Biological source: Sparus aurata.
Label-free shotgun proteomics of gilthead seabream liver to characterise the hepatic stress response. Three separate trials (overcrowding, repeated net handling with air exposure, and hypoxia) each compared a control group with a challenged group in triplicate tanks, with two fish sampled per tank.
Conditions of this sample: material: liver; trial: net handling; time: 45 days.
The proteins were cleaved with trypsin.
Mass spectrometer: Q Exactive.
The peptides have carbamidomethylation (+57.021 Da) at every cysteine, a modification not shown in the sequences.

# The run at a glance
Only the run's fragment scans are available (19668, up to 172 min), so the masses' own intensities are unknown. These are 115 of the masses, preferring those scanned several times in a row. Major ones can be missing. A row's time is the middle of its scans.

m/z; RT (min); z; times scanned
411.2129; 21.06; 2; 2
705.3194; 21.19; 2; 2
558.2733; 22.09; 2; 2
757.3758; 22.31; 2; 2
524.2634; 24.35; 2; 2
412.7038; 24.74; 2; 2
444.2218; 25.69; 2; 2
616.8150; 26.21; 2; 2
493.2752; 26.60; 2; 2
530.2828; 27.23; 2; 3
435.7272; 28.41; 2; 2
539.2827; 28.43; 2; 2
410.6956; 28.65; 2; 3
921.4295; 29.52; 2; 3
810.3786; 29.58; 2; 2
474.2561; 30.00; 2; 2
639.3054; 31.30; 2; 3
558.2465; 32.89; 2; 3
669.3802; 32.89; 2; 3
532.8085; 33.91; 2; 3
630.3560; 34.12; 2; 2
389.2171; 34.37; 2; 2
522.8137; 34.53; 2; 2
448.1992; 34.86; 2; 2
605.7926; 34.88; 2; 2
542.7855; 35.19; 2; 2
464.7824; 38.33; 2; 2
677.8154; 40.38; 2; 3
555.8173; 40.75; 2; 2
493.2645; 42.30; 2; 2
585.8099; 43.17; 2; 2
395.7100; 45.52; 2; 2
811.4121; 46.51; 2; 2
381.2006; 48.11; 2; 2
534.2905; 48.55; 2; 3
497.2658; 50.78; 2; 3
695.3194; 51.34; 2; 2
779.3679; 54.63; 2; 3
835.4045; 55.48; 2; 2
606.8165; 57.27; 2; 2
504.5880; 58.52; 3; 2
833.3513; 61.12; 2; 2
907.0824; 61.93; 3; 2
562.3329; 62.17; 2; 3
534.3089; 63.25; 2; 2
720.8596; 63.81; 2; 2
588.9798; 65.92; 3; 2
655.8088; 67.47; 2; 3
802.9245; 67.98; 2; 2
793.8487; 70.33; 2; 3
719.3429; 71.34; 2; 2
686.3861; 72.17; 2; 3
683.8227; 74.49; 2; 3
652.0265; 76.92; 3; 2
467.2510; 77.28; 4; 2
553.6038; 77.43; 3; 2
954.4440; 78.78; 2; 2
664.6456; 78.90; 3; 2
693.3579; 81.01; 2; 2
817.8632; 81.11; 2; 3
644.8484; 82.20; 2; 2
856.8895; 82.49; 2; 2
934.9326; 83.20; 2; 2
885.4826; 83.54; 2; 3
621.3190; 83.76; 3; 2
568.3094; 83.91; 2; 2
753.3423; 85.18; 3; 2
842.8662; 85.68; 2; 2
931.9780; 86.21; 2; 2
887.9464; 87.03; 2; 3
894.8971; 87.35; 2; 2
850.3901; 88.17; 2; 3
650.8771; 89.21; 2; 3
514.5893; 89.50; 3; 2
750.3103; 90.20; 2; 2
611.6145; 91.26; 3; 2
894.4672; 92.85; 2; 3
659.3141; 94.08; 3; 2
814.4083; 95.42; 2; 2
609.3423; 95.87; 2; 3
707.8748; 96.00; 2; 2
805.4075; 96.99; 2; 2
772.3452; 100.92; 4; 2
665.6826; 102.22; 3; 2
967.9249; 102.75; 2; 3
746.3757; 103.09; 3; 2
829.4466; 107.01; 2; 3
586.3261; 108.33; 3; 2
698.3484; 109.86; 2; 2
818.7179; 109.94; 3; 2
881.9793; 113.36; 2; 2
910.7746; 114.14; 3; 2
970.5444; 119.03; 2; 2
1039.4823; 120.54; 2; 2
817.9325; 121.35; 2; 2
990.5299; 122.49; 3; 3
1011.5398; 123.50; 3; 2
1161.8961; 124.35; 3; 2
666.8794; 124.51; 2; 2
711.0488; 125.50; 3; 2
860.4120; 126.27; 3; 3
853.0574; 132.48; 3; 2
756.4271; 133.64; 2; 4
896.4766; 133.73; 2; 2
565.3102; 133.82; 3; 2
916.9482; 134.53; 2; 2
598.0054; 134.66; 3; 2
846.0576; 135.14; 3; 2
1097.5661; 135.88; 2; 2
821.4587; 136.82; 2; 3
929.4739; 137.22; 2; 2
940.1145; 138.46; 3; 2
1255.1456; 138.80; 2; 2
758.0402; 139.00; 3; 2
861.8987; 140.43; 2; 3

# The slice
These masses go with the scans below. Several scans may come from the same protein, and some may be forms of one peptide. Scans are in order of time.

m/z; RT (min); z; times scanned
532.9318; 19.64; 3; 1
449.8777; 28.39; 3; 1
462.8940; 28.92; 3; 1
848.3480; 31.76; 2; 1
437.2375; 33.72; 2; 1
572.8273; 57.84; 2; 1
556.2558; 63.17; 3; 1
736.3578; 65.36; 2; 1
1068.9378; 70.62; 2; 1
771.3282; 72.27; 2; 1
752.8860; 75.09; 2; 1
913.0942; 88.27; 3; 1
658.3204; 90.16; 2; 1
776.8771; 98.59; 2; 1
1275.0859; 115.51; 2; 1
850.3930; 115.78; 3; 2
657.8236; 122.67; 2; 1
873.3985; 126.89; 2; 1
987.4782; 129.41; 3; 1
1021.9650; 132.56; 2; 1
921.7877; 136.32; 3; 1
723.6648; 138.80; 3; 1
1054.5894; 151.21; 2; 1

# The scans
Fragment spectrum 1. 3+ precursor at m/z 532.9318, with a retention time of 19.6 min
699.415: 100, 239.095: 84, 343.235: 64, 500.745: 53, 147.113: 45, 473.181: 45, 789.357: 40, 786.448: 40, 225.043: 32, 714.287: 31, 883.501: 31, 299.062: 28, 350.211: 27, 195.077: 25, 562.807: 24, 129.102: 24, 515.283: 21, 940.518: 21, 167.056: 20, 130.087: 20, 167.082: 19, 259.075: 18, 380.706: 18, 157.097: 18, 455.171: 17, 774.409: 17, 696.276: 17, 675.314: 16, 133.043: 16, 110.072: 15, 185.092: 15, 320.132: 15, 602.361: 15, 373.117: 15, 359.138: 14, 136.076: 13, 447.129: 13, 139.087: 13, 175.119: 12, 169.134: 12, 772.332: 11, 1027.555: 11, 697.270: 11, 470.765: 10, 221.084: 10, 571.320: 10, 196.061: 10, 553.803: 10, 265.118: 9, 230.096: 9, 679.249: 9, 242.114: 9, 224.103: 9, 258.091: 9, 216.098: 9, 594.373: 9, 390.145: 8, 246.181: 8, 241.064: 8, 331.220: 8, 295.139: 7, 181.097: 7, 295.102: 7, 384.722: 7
Interpretation: CPTNPSGPSPTRPTK (confidence 99%)
Annotation:
129.102 y1-H2O
130.087 y1-NH3
133.043 a1
147.113 y1
157.097 internal-PS-CO
167.082 internal-PS-H2O
185.092 internal-PS
216.098 internal-TN
224.103 internal-PSG-H2O
230.096 a2
242.114 internal-PSG
258.091 b2
350.211 y6++
359.138 b3
384.722 y7-H2O++
455.171 b4-H2O
470.765 y9++
473.181 b4
553.803 y11-H2O++
562.807 y11++
602.361 y5
675.314 b13++
696.276 b7-H2O
699.415 y6
714.287 b7
786.448 y7
883.501 y8
940.518 y9
1027.555 y10

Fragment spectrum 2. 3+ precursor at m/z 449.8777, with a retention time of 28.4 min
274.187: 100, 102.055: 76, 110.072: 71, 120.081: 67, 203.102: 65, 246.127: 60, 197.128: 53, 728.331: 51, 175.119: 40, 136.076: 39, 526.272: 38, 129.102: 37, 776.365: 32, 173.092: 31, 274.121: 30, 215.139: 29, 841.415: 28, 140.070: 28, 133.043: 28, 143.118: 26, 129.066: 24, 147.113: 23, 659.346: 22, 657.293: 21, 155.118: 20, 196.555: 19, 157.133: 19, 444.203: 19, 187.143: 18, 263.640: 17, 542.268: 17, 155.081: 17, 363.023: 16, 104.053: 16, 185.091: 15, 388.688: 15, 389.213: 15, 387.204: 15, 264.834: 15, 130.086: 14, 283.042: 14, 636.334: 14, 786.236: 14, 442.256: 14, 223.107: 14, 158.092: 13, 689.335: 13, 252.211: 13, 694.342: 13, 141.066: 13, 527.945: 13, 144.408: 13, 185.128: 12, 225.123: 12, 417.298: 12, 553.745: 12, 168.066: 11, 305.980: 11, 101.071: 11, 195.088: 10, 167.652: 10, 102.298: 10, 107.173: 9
Interpretation: ELEAESYHDVR (confidence 99%)
Annotation:
102.055 a1
110.072 H immonium
136.076 Y immonium
158.092 y1-NH3
175.119 y1
215.139 a2
225.123 b2-H2O
263.640 y4++
274.187 y2
388.688 y6++
389.213 y3
444.203 precursor-NH3+++
526.272 y4
689.335 y5
776.365 y6
Further peaks fit a co-eluting peptide: TECLLADEHTR (3+), giving y4 542.268, y5 657.293, y6 728.331, y7 841.415

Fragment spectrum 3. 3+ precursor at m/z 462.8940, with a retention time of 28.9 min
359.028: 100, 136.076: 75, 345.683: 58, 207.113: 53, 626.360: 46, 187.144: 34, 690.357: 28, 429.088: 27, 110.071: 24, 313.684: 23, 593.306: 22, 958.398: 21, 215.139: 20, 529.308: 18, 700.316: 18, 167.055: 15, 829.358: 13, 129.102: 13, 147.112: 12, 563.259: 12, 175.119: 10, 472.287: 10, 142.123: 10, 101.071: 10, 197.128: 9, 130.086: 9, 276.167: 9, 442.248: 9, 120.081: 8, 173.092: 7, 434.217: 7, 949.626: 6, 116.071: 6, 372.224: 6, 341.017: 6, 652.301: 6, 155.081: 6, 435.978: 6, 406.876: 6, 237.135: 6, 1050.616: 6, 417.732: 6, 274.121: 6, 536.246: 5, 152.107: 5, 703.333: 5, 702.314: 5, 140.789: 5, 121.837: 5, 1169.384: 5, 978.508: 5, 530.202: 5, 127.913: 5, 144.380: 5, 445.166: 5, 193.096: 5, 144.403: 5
Interpretation: LTTLEEHEMQR (confidence 99%)
Annotation:
101.071 Q immonium
110.071 H immonium
175.119 y1
187.144 a2
197.128 b2-H2O
215.139 b2
434.217 y3
536.246 y8++
563.259 y4
700.316 y5
829.358 y6
958.398 y7

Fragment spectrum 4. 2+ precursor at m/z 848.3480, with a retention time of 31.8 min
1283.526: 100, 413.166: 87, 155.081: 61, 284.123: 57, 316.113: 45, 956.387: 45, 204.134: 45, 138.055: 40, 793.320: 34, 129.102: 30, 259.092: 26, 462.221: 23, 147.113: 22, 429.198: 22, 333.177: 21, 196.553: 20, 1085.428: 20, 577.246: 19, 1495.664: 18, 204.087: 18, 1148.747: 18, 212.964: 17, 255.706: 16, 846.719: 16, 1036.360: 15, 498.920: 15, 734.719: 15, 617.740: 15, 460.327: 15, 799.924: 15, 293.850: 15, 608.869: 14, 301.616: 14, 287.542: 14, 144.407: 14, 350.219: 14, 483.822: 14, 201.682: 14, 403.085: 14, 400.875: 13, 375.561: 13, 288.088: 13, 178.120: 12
Interpretation: PGEEPTEYTDDEEGK (confidence 99%)
Annotation:
129.102 y1-H2O
147.113 y1
155.081 b2
204.134 y2
259.092 internal-EE
284.123 b3
316.113 internal-GEE
333.177 y3
413.166 b4
462.221 y4
577.246 y5
793.320 y7
956.387 y8
1085.428 y9
1283.526 y11

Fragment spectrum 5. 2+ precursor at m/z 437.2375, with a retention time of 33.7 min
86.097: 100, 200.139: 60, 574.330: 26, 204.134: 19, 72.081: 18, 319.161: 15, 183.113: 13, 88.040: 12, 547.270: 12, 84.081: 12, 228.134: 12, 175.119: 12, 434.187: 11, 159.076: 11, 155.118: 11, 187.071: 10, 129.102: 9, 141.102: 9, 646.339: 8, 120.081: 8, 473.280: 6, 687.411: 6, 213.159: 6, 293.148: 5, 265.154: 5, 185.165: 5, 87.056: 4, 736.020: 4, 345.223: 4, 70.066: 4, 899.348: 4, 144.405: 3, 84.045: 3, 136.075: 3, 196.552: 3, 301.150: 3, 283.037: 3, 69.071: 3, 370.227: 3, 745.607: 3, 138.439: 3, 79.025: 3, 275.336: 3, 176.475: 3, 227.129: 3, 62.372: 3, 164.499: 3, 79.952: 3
Interpretation: NIVLDDGK (confidence 99%)
Annotation:
72.081 V immonium
84.081 K-NH3 immonium
86.097 L/I immonium
87.056 a1
88.040 D immonium
129.102 y1-H2O
185.165 internal-IV-CO
200.139 a2
204.134 y2
213.159 internal-IV
228.134 b2
301.150 y3-H2O
319.161 y3
434.187 y4
547.270 y5
646.339 y6

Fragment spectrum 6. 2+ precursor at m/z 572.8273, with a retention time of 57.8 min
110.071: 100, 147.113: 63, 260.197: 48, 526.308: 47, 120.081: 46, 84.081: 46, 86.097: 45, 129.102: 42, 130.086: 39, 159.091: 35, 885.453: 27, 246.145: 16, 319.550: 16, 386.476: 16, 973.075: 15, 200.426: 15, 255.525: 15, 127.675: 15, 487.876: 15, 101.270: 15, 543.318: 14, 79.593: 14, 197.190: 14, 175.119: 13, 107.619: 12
Interpretation: no reliable match

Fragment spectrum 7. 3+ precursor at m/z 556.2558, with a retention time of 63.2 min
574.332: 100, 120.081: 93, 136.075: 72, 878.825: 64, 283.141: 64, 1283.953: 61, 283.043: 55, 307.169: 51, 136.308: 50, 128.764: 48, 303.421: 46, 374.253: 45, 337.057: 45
Interpretation: PGQMQEGFGCAITNR at M+1 (confidence 60%); alternatively anything else (confidence 40%)
Annotation:
120.081 F immonium
283.141 b3
574.332 y5

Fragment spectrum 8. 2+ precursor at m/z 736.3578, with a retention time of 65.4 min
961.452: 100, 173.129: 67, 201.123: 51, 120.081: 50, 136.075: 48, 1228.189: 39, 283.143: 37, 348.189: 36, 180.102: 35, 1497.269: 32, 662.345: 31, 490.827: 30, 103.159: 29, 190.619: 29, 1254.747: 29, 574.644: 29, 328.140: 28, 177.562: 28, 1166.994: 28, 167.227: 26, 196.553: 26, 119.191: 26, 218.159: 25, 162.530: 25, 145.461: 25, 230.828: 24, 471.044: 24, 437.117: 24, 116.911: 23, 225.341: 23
Interpretation: TVFYPSDAVSTER (confidence 75%); alternatively anything else (confidence 25%)
Annotation:
120.081 F immonium
136.075 Y immonium
173.129 a2
201.123 b2
348.189 b3
662.345 y6
961.452 y9

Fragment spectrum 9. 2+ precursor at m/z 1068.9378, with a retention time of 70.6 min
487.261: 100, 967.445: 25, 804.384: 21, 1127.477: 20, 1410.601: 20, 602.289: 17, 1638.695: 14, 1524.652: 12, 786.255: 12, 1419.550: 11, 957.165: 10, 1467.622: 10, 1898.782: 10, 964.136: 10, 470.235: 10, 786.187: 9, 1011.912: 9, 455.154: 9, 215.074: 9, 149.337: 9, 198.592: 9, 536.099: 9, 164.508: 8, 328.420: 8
Interpretation: NPDGDNGGPWCYTTDPNTR (confidence 99%)
Annotation:
470.235 y4-NH3
487.261 y4
602.289 y5
804.384 y7
967.445 y8
1011.912 y18++
1127.477 y9
1410.601 y11
1467.622 y12
1524.652 y13
1638.695 y14

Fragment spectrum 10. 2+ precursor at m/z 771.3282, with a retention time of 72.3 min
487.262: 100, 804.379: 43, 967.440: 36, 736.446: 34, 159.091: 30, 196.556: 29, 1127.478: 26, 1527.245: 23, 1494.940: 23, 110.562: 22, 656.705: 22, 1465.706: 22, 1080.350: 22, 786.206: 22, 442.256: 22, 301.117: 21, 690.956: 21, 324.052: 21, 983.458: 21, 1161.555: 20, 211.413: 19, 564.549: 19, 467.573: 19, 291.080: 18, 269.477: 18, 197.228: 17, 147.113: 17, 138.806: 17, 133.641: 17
Interpretation: MPWCYTTDPNTR (confidence 90%)
Annotation:
159.091 W immonium
487.262 y4
804.379 y7
967.440 y8
1127.478 y9

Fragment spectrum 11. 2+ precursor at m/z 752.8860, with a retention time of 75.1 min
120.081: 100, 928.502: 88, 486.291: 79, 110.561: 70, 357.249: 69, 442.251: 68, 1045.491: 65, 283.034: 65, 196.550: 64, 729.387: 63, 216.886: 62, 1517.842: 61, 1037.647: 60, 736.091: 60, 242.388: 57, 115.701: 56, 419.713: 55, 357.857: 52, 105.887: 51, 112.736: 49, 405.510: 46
Interpretation: VTDNFSNLQEPLK (confidence 90%)
Annotation:
120.081 F immonium
357.249 y3
486.291 y4
928.502 y8

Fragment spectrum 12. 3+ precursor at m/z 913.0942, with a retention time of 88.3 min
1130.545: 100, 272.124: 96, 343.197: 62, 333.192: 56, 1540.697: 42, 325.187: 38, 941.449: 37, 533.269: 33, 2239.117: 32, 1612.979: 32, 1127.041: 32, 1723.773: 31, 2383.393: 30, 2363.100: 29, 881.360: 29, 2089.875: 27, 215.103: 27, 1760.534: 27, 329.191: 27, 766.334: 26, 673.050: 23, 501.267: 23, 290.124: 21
Interpretation: VDGVNGQADDLIESGHPENASVAEWK (confidence 90%)
Annotation:
215.103 b2
272.124 b3
333.192 y2
533.269 y4
941.449 y17++
1130.545 y10
1540.697 y14

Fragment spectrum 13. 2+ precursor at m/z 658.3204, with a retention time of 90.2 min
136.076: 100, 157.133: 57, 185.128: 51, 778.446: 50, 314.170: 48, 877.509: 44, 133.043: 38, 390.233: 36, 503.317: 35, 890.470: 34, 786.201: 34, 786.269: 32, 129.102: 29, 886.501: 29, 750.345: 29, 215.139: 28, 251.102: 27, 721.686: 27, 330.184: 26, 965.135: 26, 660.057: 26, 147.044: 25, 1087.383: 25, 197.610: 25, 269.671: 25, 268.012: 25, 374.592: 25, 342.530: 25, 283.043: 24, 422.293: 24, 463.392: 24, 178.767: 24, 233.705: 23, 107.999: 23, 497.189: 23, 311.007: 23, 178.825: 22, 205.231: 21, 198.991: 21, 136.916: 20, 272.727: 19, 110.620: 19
Interpretation: YDCVFQLSGVK (confidence 90%)
Annotation:
129.102 y1-H2O
133.043 C(cam) immonium
136.076 Y immonium
251.102 a2
390.233 y4
503.317 y5
778.446 y7
877.509 y8

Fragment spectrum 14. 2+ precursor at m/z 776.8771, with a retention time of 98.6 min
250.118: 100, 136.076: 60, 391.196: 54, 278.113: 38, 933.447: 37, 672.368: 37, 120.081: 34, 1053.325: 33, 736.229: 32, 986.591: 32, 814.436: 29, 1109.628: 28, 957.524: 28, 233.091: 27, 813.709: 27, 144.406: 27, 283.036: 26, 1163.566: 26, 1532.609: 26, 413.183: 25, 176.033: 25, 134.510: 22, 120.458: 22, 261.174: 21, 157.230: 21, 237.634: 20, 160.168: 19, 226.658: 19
Interpretation: NYLTQTCPEWLK (confidence 90%)
Annotation:
136.076 Y immonium
250.118 a2
278.113 b2
391.196 b3
413.183 internal-PEW
672.368 y5
933.447 y7

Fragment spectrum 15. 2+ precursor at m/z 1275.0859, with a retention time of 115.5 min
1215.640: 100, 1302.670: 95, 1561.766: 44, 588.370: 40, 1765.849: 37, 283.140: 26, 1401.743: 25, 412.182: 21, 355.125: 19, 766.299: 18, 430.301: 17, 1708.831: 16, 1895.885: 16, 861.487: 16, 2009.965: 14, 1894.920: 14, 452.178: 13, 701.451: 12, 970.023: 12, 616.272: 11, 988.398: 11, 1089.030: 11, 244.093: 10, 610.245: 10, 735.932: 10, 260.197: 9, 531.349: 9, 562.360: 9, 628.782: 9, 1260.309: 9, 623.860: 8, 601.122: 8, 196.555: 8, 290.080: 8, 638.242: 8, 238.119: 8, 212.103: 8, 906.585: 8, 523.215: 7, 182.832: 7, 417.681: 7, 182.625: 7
Interpretation: EENPANEGFCVSPQECLGTGLLK (confidence 99%)
Annotation:
212.103 internal-NP
244.093 internal-EN
260.197 y2
283.140 internal-NPA
290.080 internal-EC
355.125 b3-H2O
412.182 internal-ENPA
430.301 y4
452.178 b4-H2O
523.215 b5-H2O
531.349 y5
588.370 y6
616.272 internal-PANEGF
638.242 b6-NH3
701.451 y7
766.299 b7-H2O
861.487 y8
988.398 b9
1089.030 y20++
1215.640 y11
1302.670 y12
1401.743 y13
1561.766 y14
1708.831 y15
1765.849 y16

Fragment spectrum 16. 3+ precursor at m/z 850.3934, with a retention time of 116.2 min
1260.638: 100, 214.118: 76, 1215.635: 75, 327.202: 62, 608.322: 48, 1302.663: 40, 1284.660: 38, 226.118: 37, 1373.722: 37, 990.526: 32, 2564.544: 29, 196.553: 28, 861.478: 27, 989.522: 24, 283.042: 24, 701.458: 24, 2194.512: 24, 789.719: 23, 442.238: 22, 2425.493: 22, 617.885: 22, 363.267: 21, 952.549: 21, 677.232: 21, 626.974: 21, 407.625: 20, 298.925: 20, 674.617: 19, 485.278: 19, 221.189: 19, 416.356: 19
The same neutral mass as scan 15, at another charge. Recurring here: scan 15's y7, y8, y11 and y12.
Interpretation: EENPANEGFCVSPQECLGTGLLK (confidence 60%); alternatively anything else (confidence 40%)
Annotation:
608.322 y11++
701.458 y7
861.478 y8
990.526 y9
1215.635 y11
1284.660 y12-H2O
1302.663 y12

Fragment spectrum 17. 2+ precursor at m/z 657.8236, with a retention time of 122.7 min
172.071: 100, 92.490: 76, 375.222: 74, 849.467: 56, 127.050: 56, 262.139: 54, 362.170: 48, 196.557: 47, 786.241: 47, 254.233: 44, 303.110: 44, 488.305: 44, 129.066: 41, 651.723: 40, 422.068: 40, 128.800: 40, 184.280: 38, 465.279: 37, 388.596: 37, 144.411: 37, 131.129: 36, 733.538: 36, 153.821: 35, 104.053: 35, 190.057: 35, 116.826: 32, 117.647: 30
Interpretation: GNMYVFDIIDK (confidence 99%)
Annotation:
104.053 M immonium
172.071 b2
262.139 y2
303.110 b3
362.170 internal-VFD
375.222 y3
488.305 y4
849.467 y7

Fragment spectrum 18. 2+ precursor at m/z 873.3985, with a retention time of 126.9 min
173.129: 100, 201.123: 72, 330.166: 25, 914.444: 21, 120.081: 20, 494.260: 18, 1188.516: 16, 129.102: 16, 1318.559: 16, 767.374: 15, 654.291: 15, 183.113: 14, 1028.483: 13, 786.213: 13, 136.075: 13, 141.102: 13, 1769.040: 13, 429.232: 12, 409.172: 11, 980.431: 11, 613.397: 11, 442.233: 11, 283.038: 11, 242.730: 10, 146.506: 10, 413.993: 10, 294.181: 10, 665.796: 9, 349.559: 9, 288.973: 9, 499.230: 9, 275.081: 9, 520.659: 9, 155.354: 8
Interpretation: SIEVECNFLCEAFK (confidence 99%)
Annotation:
120.081 F immonium
129.102 y1-H2O
173.129 a2
183.113 b2-H2O
201.123 b2
275.081 internal-CN
294.181 y2
330.166 b3
429.232 b4
494.260 y4
654.291 y5
767.374 y6
914.444 y7
1028.483 y8
1188.516 y9

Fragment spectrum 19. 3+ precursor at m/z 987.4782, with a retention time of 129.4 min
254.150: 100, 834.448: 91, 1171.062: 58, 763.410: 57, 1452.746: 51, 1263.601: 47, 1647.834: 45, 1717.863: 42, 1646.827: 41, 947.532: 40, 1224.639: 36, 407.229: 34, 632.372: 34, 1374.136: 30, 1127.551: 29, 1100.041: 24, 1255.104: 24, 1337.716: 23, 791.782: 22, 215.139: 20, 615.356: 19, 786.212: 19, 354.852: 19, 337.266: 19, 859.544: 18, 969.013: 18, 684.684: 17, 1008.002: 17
Interpretation: LTGYGQSGSYASAAGHDINYLAMSGLLSR (confidence 90%)
Annotation:
215.139 b2
254.150 b3-H2O
632.372 y6
763.410 y7
834.448 y8
947.532 y9
1127.551 y22++
1171.062 y23++
1224.639 y11
1263.601 y25++
1337.716 y12
1452.746 y13
1646.827 y15
1647.834 y15 iso1
1717.863 y16

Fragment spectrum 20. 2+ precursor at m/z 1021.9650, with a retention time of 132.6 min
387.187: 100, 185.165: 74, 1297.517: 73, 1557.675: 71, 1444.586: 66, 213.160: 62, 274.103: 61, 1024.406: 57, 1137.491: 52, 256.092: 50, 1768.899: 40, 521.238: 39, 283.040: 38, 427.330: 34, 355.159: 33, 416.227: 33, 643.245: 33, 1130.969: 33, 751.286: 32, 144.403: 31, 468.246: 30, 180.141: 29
Interpretation: IVDSALFCLCLDDENMK (confidence 99%)
Annotation:
185.165 a2
213.160 b2
256.092 internal-DSA-H2O
274.103 internal-DSA
387.187 internal-DSAL
468.246 b5-H2O
521.238 y4
751.286 y6
1024.406 y8
1137.491 y9
1297.517 y10
1444.586 y11
1557.675 y12

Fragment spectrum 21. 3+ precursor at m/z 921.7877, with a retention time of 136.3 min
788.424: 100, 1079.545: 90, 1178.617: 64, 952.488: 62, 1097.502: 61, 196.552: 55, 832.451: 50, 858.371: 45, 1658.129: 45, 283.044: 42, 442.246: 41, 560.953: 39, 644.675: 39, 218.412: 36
Interpretation: DREPCLSPAAFVNQVQYSNILEGR (confidence 60%); alternatively anything else (confidence 40%)
Annotation:
788.424 y7
858.371 b7
1079.545 y9
1097.502 b10
1178.617 y10

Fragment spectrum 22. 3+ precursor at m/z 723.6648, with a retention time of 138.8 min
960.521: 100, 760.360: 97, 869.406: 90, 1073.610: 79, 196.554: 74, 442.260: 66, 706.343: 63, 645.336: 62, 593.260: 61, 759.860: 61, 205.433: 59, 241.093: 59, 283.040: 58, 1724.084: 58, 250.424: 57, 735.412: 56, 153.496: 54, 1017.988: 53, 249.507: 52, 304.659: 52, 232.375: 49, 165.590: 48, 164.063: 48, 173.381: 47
Interpretation: NPDDPRDYIDVYLGEMEK (confidence 60%); alternatively anything else (confidence 40%)
Annotation:
593.260 y5
706.343 y6
869.406 y7

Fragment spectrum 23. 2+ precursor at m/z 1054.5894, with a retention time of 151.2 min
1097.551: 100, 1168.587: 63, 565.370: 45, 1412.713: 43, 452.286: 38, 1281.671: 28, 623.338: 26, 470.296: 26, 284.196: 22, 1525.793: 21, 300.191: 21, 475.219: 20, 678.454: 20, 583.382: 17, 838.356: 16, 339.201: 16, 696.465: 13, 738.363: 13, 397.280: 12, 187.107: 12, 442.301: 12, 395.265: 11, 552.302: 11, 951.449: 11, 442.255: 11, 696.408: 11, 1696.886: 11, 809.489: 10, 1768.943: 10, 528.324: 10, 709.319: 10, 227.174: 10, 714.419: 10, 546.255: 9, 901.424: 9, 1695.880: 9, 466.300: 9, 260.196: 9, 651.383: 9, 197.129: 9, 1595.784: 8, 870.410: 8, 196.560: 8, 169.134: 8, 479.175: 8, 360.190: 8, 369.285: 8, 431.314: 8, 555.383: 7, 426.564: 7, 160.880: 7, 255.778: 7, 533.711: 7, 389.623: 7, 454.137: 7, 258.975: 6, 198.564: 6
Interpretation: SVILGLLMLAPVYDAYELK (confidence 99%)
Annotation:
169.134 internal-PV-CO
187.107 b2
197.129 internal-PV
227.174 internal-IL
260.196 y2
284.196 internal-ILG
300.191 b3
360.190 internal-PVY
395.265 b4-H2O
397.280 internal-ILGL
442.301 a5
452.286 b5-H2O
470.296 b5
475.219 internal-PVYD
479.175 internal-DAYE
546.255 internal-PVYDA
552.302 y4
555.383 a6
565.370 b6-H2O
583.382 b6
623.338 y5
678.454 b7-H2O
696.465 b7
709.319 internal-PVYDAY
738.363 y6
809.489 b8-H2O
901.424 y7
1097.551 y9
1168.587 y10
1281.671 y11
1412.713 y12
1525.793 y13

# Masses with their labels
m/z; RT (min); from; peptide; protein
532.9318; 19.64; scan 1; CPTNPSGPSPTRPTK; PLG
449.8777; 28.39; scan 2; ELEAESYHDVR; SPTBN2
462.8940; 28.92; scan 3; LTTLEEHEMQR; SPTBN2
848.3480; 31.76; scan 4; PGEEPTEYTDDEEGK; PGRMC1
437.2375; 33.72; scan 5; NIVLDDGK; CFL1
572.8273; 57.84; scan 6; not assigned; -
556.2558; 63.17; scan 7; PGQMQEGFGCAITNR at M+1 (uncertain); SERBP1, if the peptide is right
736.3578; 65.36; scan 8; TVFYPSDAVSTER (uncertain); TKTL2, if the peptide is right
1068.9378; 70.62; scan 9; NPDGDNGGPWCYTTDPNTR; PLG
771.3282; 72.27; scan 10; MPWCYTTDPNTR; PLG
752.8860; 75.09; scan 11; VTDNFSNLQEPLK; SPTBN2
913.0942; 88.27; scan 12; VDGVNGQADDLIESGHPENASVAEWK; SPTBN2
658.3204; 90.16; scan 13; YDCVFQLSGVK; Ig-like domain-containing protein (A0A671XNF0)
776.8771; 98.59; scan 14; NYLTQTCPEWLK; Ig-like domain-containing protein (A0A671XNF0)
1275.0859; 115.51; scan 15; EENPANEGFCVSPQECLGTGLLK; Lysosome membrane protein 2-like (A0A671V3F1)
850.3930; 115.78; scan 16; EENPANEGFCVSPQECLGTGLLK (uncertain); Lysosome membrane protein 2-like (A0A671V3F1), if the peptide is right
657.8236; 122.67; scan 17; GNMYVFDIIDK; CPT2
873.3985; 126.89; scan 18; SIEVECNFLCEAFK; Cytochrome P450, family 2, subfamily AD, polypeptide 3 (A0A671VXF0)
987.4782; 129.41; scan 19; LTGYGQSGSYASAAGHDINYLAMSGLLSR; AMACR
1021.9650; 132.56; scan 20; IVDSALFCLCLDDENMK; CPT2
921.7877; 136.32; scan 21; DREPCLSPAAFVNQVQYSNILEGR (uncertain); SPTBN2, if the peptide is right
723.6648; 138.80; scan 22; NPDDPRDYIDVYLGEMEK (uncertain); Cytochrome P450, family 2, subfamily AD, polypeptide 3 (A0A671VXF0), if the peptide is right
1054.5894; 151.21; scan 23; SVILGLLMLAPVYDAYELK; ANXA4

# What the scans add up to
- Scans 1, 9 and 10: 3 peptides of Plasminogen (PLG, A0A671V3J7). These scans cover residues 157-175, 335-346 and 455-469 of its 812 residues.
- Scans 2, 3, 11 and 12: 4 peptides of Spectrin beta chain (SPTBN2, A0A671YL93). These scans cover residues 473-483, 1449-1461, 1740-1765 and 2064-2074 of its 2360 residues. Scan 21 may belong here too.
- Scans 13 and 14: 2 peptides of Ig-like domain-containing protein (A0A671XNF0). These scans cover residues 176-187 and 275-285 of its 390 residues.
- Scans 17 and 20: 2 peptides of Carnitine O-palmitoyltransferase 2, mitochondrial (CPT2, A0A671UYL3). These scans cover residues 259-269 and 327-343 of its 667 residues.